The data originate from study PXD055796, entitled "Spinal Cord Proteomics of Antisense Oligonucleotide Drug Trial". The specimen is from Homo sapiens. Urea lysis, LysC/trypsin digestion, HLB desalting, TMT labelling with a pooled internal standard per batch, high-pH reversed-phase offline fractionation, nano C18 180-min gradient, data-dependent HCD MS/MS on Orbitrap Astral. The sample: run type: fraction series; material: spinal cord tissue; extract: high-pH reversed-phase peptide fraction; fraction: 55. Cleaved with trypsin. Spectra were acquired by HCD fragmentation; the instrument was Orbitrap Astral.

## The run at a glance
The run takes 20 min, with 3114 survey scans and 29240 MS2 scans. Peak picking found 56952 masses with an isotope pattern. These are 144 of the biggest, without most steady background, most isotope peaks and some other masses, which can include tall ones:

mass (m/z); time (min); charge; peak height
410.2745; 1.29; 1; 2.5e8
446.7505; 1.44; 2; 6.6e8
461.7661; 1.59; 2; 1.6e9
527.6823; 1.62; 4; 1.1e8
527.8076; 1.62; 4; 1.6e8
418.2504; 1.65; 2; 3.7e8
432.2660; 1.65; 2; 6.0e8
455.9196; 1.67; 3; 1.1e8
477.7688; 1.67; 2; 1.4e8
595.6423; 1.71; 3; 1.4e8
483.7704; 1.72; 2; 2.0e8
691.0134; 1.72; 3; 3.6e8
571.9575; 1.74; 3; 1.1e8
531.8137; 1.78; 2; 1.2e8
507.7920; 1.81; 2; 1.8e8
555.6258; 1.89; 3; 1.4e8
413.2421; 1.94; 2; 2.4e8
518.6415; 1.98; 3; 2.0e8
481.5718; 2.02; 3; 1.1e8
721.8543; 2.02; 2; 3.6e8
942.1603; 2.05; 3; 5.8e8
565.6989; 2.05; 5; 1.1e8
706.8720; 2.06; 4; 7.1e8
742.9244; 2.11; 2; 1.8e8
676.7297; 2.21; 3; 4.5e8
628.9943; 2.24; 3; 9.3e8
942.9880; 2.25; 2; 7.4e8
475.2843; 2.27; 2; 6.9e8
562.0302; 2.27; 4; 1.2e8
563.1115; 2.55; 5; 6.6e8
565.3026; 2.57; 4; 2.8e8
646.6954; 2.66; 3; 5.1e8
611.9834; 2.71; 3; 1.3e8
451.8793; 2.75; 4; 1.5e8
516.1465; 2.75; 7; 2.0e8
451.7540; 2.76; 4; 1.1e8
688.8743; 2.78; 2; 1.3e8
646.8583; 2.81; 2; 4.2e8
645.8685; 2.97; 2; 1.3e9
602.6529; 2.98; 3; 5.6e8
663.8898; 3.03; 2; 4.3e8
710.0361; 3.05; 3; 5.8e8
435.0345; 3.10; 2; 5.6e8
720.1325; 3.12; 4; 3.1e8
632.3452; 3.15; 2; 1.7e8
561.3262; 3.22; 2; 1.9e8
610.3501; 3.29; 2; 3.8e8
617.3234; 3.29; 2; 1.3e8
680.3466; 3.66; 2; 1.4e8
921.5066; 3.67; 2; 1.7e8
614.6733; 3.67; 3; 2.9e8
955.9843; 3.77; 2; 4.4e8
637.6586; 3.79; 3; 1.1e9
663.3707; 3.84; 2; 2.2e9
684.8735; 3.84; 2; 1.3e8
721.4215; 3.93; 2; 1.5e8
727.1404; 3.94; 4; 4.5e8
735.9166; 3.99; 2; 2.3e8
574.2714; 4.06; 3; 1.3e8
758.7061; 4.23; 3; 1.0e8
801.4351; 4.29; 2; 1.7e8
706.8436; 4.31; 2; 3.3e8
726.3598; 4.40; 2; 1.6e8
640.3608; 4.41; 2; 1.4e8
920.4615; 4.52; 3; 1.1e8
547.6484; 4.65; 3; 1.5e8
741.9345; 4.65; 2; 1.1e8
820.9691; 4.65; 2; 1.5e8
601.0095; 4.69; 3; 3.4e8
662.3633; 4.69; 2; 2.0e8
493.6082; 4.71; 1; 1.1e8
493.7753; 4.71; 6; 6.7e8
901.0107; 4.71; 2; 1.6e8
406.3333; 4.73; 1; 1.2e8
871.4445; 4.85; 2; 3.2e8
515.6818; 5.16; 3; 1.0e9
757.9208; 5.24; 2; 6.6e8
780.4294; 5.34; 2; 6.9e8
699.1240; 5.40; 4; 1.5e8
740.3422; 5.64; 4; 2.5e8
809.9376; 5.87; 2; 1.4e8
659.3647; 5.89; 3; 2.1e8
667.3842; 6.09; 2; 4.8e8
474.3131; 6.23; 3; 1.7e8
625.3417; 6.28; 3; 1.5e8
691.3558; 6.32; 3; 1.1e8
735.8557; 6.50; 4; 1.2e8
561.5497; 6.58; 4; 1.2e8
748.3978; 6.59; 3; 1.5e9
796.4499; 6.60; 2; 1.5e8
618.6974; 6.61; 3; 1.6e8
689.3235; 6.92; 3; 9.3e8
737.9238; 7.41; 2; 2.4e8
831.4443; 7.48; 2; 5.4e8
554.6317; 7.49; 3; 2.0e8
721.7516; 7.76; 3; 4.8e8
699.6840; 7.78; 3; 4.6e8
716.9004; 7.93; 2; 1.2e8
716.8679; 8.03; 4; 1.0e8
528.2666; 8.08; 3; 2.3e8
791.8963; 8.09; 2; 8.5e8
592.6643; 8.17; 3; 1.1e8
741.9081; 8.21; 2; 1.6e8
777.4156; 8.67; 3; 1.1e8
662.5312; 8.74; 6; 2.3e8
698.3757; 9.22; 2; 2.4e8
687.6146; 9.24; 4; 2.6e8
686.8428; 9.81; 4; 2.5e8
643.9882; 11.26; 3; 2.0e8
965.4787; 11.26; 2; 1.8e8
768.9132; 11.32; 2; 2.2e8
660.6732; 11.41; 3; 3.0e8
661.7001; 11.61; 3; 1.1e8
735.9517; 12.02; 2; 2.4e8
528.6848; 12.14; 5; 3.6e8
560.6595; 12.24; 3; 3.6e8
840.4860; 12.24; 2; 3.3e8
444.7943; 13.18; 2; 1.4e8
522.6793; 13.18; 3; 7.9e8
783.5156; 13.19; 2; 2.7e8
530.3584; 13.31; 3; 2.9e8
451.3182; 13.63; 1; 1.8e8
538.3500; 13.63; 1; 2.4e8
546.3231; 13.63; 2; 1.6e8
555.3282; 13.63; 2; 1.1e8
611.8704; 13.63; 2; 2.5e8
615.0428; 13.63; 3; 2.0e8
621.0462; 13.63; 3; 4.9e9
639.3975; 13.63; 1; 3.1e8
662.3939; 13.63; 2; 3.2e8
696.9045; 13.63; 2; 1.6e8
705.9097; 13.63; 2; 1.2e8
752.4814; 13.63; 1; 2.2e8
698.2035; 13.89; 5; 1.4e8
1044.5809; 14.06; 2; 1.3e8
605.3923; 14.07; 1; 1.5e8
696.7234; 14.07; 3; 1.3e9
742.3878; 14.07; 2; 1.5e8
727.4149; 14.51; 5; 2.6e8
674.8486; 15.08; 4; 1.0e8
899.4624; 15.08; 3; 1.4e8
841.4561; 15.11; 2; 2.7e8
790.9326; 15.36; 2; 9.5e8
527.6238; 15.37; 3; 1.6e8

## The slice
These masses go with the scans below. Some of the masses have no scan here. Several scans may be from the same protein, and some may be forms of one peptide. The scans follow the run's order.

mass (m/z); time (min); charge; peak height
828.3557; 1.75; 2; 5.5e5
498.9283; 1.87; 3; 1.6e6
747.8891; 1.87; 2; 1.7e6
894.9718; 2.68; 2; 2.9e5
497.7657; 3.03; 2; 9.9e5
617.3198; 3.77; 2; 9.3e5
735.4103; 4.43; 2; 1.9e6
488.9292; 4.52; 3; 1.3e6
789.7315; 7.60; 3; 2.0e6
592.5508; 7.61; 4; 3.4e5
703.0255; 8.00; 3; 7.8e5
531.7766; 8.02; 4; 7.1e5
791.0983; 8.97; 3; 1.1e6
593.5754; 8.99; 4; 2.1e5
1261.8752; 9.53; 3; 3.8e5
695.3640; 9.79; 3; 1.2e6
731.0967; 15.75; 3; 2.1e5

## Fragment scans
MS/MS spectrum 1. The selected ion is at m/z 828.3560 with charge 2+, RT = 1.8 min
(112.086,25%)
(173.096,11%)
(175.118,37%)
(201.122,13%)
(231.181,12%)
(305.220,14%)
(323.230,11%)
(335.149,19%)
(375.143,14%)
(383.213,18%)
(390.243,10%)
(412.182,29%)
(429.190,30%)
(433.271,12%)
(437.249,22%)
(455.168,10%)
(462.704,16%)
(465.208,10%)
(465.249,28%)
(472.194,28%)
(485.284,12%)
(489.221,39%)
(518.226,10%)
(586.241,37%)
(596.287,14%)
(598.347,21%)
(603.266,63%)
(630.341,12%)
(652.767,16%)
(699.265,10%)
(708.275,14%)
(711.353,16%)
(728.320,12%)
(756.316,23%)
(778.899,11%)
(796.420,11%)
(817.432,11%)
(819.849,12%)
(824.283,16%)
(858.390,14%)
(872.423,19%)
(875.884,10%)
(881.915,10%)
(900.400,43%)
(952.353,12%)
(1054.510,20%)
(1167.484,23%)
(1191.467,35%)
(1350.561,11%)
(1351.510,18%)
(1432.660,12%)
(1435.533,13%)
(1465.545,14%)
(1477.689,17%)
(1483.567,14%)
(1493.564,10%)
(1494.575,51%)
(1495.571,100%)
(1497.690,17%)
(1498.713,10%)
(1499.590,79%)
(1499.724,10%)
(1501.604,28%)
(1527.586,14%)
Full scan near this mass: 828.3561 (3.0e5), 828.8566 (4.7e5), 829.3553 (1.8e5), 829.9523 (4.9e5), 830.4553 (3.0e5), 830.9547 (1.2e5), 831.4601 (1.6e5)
Best candidate: [TMTpro]-C[Carbamidomethyl]MC[Carbamidomethyl]PAENPGC[Carbamidomethyl]R - 99%
From: Fibulin-5 (FBLN5, Q9UBX5)
Fragment assignments: 175.118 = y1 | 335.149 = y2 | 489.221 = y4 | 603.266 = y5 | 900.400 = y8 | 1191.467 = y10 | 465.249 = b1 | 596.287 = b2 | 756.316 = b3 | 1167.484 = b7 | 375.143 = y3-NH3 | 472.194 = y4-NH3 | 586.241 = y5-NH3 | 437.249 = a1 | 728.320 = a3 | 819.849 = p-NH3++ | 412.182 = int(PAEN) | 112.086 = imm. R-NH3

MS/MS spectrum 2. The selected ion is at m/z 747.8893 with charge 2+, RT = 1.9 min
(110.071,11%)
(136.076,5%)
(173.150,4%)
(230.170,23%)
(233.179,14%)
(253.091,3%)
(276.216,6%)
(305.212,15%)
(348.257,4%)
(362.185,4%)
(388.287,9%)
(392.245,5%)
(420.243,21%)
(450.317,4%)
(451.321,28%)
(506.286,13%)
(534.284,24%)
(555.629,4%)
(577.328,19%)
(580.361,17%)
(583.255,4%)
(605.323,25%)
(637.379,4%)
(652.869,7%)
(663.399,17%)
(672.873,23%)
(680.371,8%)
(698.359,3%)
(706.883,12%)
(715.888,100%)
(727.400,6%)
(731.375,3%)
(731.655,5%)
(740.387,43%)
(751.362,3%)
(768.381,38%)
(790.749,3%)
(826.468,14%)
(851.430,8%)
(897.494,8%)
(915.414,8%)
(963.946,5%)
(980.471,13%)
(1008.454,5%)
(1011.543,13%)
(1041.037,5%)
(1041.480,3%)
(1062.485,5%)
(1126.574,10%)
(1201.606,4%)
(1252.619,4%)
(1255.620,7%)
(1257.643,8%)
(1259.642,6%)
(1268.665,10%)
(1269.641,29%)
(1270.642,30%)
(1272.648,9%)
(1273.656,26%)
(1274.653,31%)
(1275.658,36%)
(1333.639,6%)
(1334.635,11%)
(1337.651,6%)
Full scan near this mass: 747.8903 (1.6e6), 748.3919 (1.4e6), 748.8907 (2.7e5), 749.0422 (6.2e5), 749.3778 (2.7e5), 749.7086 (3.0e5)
Best candidate: [TMTpro]-DNAYM[Oxidation]EK[TMTpro] - 99%
From: Pyruvate kinase PKM (PKM, P14618)
Fragment assignments: 451.321 = y1 | 580.361 = y2 | 727.400 = y3 | 420.243 = b1 | 534.284 = b2 | 605.323 = b3 | 768.381 = b4 | 915.414 = b5 | 663.399 = y3-CH4SO | 826.468 = y4-CH4SO | 1011.543 = y6-CH4SO | 751.362 = b4-NH3 | 980.471 = b6-CH4SO | 392.245 = a1 | 506.286 = a2 | 577.328 = a3 | 740.387 = a4 | 715.888 = p-CH4SO++ | 136.076 = imm. Y | 305.212 = intact tag

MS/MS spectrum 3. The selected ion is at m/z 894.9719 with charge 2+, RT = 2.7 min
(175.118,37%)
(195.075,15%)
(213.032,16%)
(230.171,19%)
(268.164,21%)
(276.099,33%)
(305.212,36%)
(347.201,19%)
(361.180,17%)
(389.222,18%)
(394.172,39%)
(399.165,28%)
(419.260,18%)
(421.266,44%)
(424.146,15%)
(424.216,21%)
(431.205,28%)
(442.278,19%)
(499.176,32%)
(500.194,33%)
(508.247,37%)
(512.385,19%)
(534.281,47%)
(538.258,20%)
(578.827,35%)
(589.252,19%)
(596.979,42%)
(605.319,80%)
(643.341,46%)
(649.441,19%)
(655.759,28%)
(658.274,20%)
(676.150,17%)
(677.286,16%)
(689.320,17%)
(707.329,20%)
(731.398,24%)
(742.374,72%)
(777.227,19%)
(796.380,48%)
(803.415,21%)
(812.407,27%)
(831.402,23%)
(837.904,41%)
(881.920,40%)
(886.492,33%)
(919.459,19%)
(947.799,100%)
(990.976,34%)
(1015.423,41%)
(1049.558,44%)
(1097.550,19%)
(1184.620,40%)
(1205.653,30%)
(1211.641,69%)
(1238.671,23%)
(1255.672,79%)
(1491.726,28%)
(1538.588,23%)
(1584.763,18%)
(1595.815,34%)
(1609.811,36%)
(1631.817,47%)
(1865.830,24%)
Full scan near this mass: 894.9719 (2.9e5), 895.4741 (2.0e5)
Best candidate: [TMTpro]-NDAPTPGTSTTPGLR - 99%
From: Transducin-like enhancer protein 3 (TLE3, Q04726)
Fragment assignments: 175.118 = y1 | 442.278 = y4 | 731.398 = y7 | 1184.620 = y12 | 1255.672 = y13 | 419.260 = b1 | 534.281 = b2 | 605.319 = b3 | 803.415 = b5 | 305.212 = intact tag

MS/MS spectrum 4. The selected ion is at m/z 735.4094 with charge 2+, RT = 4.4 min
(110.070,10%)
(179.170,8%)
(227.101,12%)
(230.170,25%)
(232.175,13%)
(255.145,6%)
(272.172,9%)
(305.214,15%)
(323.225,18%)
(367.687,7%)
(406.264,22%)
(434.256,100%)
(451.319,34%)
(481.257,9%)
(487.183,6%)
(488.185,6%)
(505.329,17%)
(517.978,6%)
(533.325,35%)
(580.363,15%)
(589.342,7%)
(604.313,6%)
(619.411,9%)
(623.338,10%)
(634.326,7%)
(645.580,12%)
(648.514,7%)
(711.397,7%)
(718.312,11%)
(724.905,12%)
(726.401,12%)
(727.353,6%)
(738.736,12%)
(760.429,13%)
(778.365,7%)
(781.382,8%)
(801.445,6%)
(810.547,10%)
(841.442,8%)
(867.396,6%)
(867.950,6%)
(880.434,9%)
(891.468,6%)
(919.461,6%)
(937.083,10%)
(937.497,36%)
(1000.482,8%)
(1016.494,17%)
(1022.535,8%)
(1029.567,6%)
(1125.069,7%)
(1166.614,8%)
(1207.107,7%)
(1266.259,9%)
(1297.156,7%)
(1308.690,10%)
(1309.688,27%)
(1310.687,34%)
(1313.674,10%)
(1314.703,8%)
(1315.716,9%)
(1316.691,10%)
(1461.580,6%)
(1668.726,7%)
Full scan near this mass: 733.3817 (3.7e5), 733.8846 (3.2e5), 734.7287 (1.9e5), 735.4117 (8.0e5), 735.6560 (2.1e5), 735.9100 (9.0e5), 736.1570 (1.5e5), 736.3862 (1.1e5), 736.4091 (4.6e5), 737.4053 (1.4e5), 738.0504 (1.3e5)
Best candidate: [TMTpro]-EVPEMEK[TMTpro] - 90%
From: Proenkephalin-A (PENK, P01210)
Fragment assignments: 451.319 = y1 | 580.363 = y2 | 711.397 = y3 | 937.497 = y5 | 434.256 = b1 | 533.325 = b2 | 406.264 = a1 | 505.329 = a2 | 726.401 = p-H2O++ | 487.183 = int(PEME) | 305.214 = intact tag

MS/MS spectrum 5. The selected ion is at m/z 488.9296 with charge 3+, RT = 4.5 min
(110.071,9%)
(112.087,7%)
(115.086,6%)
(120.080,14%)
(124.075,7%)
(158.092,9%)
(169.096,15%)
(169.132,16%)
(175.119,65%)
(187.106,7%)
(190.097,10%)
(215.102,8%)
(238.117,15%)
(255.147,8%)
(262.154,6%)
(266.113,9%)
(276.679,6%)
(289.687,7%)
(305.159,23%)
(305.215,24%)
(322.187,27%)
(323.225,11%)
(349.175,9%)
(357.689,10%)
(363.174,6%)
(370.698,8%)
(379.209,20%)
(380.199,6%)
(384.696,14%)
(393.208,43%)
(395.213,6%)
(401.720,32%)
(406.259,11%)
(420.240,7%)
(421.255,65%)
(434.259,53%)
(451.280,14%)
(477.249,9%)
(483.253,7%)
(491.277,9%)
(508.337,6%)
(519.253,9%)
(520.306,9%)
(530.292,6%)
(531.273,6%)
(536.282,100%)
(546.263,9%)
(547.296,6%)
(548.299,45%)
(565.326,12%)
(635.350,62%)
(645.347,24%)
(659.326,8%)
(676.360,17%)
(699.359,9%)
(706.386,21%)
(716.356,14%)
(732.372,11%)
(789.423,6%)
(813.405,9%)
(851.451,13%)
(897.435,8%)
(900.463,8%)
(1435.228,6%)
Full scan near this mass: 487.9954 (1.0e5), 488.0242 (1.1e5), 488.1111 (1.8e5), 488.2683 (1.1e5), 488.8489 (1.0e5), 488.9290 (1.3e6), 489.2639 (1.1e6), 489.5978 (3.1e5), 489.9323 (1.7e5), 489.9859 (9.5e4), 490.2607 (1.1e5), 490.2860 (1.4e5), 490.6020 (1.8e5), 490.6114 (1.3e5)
Best candidate: unknown

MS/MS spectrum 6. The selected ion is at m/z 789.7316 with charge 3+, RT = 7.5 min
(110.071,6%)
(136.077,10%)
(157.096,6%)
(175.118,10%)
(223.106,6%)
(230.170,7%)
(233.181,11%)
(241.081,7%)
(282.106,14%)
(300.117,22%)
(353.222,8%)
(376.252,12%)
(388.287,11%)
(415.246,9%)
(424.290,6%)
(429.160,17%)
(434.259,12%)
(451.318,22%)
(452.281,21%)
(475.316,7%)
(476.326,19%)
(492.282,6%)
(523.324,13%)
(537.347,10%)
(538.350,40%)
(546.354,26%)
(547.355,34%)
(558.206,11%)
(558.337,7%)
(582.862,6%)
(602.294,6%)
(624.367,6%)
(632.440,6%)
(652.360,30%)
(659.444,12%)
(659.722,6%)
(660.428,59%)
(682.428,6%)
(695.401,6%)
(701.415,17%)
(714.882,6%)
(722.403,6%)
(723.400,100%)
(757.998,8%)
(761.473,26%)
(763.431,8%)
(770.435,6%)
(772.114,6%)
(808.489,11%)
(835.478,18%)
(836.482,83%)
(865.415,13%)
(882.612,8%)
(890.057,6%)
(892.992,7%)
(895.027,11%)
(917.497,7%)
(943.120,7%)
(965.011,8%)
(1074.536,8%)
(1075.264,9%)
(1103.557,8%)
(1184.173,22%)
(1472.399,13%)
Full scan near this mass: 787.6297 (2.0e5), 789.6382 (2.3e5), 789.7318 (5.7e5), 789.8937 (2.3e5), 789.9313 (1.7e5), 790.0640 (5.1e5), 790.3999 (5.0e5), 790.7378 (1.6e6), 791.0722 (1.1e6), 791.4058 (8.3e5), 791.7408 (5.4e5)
Best candidate: [TMTpro]-FAEALPSDEEGESYSK[TMTpro] - 99%
From: Proenkephalin-A (PENK, P01210)
Fragment assignments: 451.318 = y1 | 538.350 = y2 | 701.415 = y3 | 917.497 = y5 | 1103.557 = y7 | 452.281 = b1 | 523.324 = b2 | 652.360 = b3 | 723.400 = b4 | 836.482 = b5 | 770.435 = y4-H2O | 424.290 = a1 | 624.367 = a3 | 695.401 = a4 | 808.489 = a5 | 282.106 = int(PSD-H2O) | 300.117 = int(PSD) | 429.160 = int(PSDE) | 558.206 = int(PSDEE) | 136.077 = imm. Y

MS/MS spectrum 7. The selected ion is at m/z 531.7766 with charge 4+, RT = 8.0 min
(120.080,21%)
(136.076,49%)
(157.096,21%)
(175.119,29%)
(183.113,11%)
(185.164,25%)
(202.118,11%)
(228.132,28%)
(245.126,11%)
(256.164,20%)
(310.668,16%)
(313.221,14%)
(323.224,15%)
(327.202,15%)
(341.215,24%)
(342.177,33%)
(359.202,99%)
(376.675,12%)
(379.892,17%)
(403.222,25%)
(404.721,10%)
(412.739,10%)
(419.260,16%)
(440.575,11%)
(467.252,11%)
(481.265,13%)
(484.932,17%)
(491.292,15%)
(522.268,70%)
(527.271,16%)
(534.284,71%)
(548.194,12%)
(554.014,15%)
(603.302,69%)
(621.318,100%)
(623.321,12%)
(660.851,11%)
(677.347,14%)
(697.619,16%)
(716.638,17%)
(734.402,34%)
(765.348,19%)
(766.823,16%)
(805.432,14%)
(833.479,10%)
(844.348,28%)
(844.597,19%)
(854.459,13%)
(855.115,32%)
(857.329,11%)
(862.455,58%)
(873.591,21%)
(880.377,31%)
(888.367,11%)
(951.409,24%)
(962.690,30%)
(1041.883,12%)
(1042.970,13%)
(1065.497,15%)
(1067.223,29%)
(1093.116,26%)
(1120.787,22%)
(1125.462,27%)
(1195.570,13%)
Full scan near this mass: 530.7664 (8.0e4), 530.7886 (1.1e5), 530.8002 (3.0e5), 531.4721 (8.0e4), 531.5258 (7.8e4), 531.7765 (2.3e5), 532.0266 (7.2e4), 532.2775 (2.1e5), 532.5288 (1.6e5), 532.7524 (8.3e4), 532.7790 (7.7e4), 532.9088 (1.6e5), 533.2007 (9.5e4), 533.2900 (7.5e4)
Best candidate: [TMTpro]-NDSLAGVVIADNEYPSR - 99%
From: Synaptobrevin homolog YKT6 (YKT6, O15498)
Fragment assignments: 175.119 = y1 | 359.202 = y3 | 522.268 = y4 | 765.348 = y6 | 880.377 = y7 | 951.409 = y8 | 419.260 = b1 | 534.284 = b2 | 621.318 = b3 | 734.402 = b4 | 805.432 = b5 | 862.455 = b6 | 245.126 = y2-NH3 | 342.177 = y3-NH3 | 623.321 = y11-NH3++ | 603.302 = b3-H2O | 527.271 = p-H2O++++ | 157.096 = int(GV) | 228.132 = int(AGV) | 256.164 = int(GVV) | 327.202 = int(AGVV) | 341.215 = int(LAGV) | 136.076 = imm. Y

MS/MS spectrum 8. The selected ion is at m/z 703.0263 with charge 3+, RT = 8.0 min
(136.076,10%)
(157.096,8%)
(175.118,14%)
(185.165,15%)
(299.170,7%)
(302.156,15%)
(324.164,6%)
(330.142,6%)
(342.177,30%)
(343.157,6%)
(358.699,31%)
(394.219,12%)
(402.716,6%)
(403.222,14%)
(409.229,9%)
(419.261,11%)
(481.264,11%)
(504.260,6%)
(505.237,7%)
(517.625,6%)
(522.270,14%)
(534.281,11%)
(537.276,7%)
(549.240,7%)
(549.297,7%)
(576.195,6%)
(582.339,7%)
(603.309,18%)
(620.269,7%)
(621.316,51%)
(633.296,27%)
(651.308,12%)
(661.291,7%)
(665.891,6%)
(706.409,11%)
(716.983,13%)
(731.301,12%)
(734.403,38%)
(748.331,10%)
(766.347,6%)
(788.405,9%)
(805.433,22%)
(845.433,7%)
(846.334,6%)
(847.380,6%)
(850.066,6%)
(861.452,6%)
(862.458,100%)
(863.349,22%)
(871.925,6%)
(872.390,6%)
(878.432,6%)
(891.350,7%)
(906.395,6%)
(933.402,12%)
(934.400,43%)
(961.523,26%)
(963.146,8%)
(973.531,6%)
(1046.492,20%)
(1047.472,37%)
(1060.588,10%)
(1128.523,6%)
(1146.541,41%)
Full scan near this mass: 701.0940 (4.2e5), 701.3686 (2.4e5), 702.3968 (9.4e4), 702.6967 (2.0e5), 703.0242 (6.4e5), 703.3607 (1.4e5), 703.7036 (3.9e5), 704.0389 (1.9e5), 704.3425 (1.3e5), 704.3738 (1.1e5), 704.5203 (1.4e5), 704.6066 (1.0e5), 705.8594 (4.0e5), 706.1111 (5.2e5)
Against scan 7, this peptide measures about 17.02 Da lighter. Shared peaks include that scan's b1, b2, b3, b4, b5, b6, y1 and y4. Moved by the same mass: that scan's y6 to 748.331, y7 to 863.349, y8 to 934.400.
Best candidate: [TMTpro]-NDSLAGVVIADN[Ammonia-loss]EYPSR - 75%
From: Synaptobrevin homolog YKT6 (YKT6, O15498), if the peptide is right
Fragment assignments: 175.118 = y1 | 522.270 = y4 | 651.308 = y5 | 748.331 = y6 | 863.349 = y7 | 934.400 = y8 | 1047.472 = y9 | 1146.541 = y10 | 419.261 = b1 | 534.281 = b2 | 621.316 = b3 | 734.403 = b4 | 805.433 = b5 | 862.458 = b6 | 961.523 = b7 | 1060.588 = b8 | 342.177 = y3-NH3 | 504.260 = y4-H2O | 505.237 = y4-NH3 | 633.296 = y5-H2O | 731.301 = y6-NH3 | 846.334 = y7-NH3 | 1128.523 = y10-H2O | 603.309 = b3-H2O | 788.405 = b5-NH3 | 845.433 = b6-NH3 | 706.409 = a4 | 157.096 = int(GV) | 136.076 = imm. Y

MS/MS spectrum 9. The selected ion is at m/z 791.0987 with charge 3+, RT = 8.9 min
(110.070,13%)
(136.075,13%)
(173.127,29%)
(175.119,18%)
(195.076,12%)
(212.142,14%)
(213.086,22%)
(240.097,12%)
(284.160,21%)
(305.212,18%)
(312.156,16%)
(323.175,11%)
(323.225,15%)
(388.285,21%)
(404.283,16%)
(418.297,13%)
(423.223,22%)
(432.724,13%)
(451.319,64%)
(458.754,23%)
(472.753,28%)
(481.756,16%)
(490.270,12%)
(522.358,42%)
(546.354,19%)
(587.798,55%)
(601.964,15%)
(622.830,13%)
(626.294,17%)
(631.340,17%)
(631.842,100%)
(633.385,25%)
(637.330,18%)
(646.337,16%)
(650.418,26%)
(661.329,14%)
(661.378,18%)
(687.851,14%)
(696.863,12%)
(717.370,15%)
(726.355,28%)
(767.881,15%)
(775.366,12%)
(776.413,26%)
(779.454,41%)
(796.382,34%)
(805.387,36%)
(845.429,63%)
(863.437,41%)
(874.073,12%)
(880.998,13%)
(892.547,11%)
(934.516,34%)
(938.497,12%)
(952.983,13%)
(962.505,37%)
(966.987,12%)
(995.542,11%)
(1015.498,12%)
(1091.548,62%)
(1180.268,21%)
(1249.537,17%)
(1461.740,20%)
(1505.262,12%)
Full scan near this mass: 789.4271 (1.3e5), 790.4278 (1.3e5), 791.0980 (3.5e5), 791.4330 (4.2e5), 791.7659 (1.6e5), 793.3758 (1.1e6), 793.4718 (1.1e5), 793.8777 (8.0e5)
Best candidate: [TMTpro]-LQDDSVETVTSIEQAK[TMTpro] - 99%
From: Protein farnesyltransferase subunit beta (FNTB, P49356)
Fragment assignments: 451.319 = y1 | 522.358 = y2 | 650.418 = y3 | 779.454 = y4 | 892.547 = y5 | 418.297 = b1 | 546.354 = b2 | 661.378 = b3 | 776.413 = b4 | 863.437 = b5 | 962.505 = b6 | 1091.548 = b7 | 845.429 = b5-H2O | 1461.740 = b11-H2O | 633.385 = a3 | 934.516 = a6 | 305.212 = intact tag

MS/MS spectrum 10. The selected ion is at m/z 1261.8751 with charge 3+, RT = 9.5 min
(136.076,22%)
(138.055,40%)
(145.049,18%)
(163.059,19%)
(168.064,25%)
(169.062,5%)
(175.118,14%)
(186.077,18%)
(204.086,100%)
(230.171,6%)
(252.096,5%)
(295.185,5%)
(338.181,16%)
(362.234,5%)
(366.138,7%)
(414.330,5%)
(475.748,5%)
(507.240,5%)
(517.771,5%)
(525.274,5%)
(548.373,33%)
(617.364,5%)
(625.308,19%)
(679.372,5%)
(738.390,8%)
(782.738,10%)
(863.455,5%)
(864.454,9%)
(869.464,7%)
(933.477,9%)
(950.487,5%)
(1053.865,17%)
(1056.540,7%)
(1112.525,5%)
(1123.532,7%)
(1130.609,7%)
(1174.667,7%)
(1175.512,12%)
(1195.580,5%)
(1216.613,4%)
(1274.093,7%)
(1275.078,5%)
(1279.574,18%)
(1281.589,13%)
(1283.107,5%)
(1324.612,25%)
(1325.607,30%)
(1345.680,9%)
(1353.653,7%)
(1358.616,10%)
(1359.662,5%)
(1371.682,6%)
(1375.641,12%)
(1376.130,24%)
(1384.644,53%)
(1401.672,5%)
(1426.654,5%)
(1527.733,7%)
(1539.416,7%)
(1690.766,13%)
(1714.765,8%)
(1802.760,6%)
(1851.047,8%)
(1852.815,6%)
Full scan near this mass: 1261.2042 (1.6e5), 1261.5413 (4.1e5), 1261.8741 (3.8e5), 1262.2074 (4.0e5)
Best candidate: [TMTpro]-LGDC[Carbamidomethyl]ISEDSYPDGN[Glycan:HexNAc2Hex5]ITWYR as its M+2 isotope - 90%
From: CD166 antigen (ALCAM, Q13740)
Fragment assignments: 175.118 = y1 | 338.181 = y2 | 625.308 = y4 | 738.390 = y5 | 863.455 = b5 | 950.487 = b6 | 1281.589 = b9 | 507.240 = y3-NH3 | 1426.654 = b10-H2O | 138.055 = HexNAc fragment oxonium | 168.064 = HexNAc-2H2O oxonium | 186.077 = HexNAc-H2O oxonium | 204.086 = HexNAc oxonium | 366.138 = HexHexNAc oxonium | 1283.107 = Y0++ | 1384.644 = Y1++ | 136.076 = imm. Y | 864.454 = b5 M+1

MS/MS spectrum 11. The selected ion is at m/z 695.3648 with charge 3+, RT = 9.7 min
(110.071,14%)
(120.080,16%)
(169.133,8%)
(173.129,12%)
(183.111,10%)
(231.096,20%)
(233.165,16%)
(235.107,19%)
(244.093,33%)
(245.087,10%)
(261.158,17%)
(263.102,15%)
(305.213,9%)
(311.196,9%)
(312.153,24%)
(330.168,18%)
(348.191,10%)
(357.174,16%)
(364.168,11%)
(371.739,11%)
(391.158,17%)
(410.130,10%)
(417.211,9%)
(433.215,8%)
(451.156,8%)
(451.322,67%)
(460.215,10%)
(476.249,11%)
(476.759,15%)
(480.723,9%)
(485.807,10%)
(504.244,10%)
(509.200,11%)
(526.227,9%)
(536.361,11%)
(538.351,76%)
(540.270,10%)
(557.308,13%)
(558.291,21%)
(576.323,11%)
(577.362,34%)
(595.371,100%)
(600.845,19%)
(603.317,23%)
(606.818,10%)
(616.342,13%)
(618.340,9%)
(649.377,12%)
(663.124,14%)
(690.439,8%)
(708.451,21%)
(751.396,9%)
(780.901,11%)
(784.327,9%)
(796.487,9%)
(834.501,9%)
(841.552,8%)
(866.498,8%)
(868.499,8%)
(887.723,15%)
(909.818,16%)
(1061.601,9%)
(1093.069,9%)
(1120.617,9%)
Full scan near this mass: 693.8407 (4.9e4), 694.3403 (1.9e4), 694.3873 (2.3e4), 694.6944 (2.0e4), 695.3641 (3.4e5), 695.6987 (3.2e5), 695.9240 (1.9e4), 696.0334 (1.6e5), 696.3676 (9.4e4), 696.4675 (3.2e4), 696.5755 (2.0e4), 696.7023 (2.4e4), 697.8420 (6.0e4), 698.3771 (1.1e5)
Best candidate: GADFLVTEVENGGSLGSK[TMTpro] - 90%
From: Pyruvate kinase PKM (PKM, P14618)
Fragment assignments: 451.322 = y1 | 538.351 = y2 | 595.371 = y3 | 708.451 = y4 | 244.093 = b3 | 391.158 = b4 | 504.244 = b5 | 603.317 = b6 | 577.362 = y3-H2O | 690.439 = y4-H2O | 834.501 = y6-H2O | 476.249 = a5 | 312.153 = int(VTE-H2O) | 330.168 = int(VTE) | 120.080 = imm. F | 305.213 = intact tag

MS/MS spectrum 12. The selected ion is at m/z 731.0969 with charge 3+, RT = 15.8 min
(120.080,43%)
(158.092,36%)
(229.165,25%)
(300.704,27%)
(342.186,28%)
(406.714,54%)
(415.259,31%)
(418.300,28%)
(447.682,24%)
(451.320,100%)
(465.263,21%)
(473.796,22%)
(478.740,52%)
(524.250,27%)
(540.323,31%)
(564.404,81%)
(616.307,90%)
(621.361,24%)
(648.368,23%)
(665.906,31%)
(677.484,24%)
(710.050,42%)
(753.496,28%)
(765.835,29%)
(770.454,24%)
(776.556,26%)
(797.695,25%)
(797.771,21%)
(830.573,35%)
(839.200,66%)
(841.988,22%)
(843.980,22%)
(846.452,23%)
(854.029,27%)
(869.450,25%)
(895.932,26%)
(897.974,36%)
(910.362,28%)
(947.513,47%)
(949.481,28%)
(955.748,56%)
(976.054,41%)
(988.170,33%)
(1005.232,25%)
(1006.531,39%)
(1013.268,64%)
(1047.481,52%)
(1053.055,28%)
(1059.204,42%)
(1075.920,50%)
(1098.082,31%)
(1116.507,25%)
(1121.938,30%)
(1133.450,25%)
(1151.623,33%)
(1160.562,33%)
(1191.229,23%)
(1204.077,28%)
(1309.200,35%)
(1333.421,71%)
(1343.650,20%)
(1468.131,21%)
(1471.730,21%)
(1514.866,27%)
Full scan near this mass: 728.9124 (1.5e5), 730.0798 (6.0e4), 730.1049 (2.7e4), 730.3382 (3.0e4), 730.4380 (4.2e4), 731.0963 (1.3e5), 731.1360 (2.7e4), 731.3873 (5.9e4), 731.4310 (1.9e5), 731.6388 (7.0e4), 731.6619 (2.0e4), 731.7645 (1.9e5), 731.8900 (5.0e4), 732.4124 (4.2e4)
Best candidate: [TMTpro]-GGYTFC[Carbamidomethyl]GLAALVILK[TMTpro] - 90%
From: Protein farnesyltransferase subunit beta (FNTB, P49356)
Fragment assignments: 451.320 = y1 | 564.404 = y2 | 677.484 = y3 | 776.556 = y4 | 1047.481 = b7 | 1160.562 = b8 | 120.080 = imm. F

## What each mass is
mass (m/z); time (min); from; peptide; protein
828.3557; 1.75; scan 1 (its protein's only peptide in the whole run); [TMTpro]-C[Carbamidomethyl]MC[Carbamidomethyl]PAENPGC[Carbamidomethyl]R; FBLN5 (rests on one peptide)
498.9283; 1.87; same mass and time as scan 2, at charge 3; [TMTpro]-DNAYM[Oxidation]EK[TMTpro]; PKM
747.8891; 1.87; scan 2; [TMTpro]-DNAYM[Oxidation]EK[TMTpro]; PKM
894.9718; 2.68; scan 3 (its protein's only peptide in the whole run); [TMTpro]-NDAPTPGTSTTPGLR; TLE3 (rests on one peptide)
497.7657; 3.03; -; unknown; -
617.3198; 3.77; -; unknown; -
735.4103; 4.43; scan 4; [TMTpro]-EVPEMEK[TMTpro]; PENK
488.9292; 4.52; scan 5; unknown; -
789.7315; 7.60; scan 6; [TMTpro]-FAEALPSDEEGESYSK[TMTpro]; PENK
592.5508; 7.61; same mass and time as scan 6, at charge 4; [TMTpro]-FAEALPSDEEGESYSK[TMTpro]; PENK
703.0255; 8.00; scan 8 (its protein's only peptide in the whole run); [TMTpro]-NDSLAGVVIADN[Ammonia-loss]EYPSR (uncertain); YKT6, if the peptide is right (rests on one peptide)
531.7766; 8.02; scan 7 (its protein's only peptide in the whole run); [TMTpro]-NDSLAGVVIADNEYPSR; YKT6 (rests on one peptide)
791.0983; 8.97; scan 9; [TMTpro]-LQDDSVETVTSIEQAK[TMTpro]; FNTB
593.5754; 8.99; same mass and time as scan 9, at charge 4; [TMTpro]-LQDDSVETVTSIEQAK[TMTpro]; FNTB
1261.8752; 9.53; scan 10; [TMTpro]-LGDC[Carbamidomethyl]ISEDSYPDGN[Glycan:HexNAc2Hex5]ITWYR as its M+2 isotope; ALCAM
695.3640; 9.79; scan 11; GADFLVTEVENGGSLGSK[TMTpro]; PKM
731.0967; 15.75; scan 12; [TMTpro]-GGYTFC[Carbamidomethyl]GLAALVILK[TMTpro]; FNTB

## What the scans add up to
- Scans 2 and 11: 2 peptides of Pyruvate kinase PKM (PKM, P14618). These scans cover residues 145-151 and 189-206 of its 531 residues.
- Scans 4 and 6: 2 peptides of Proenkephalin-A (PENK, P01210). These scans cover residues 237-259 of its 267 residues.
- Scans 9 and 12: 2 peptides of Protein farnesyltransferase subunit beta (FNTB, P49356). These scans cover residues 35-50 and 249-263 of its 437 residues.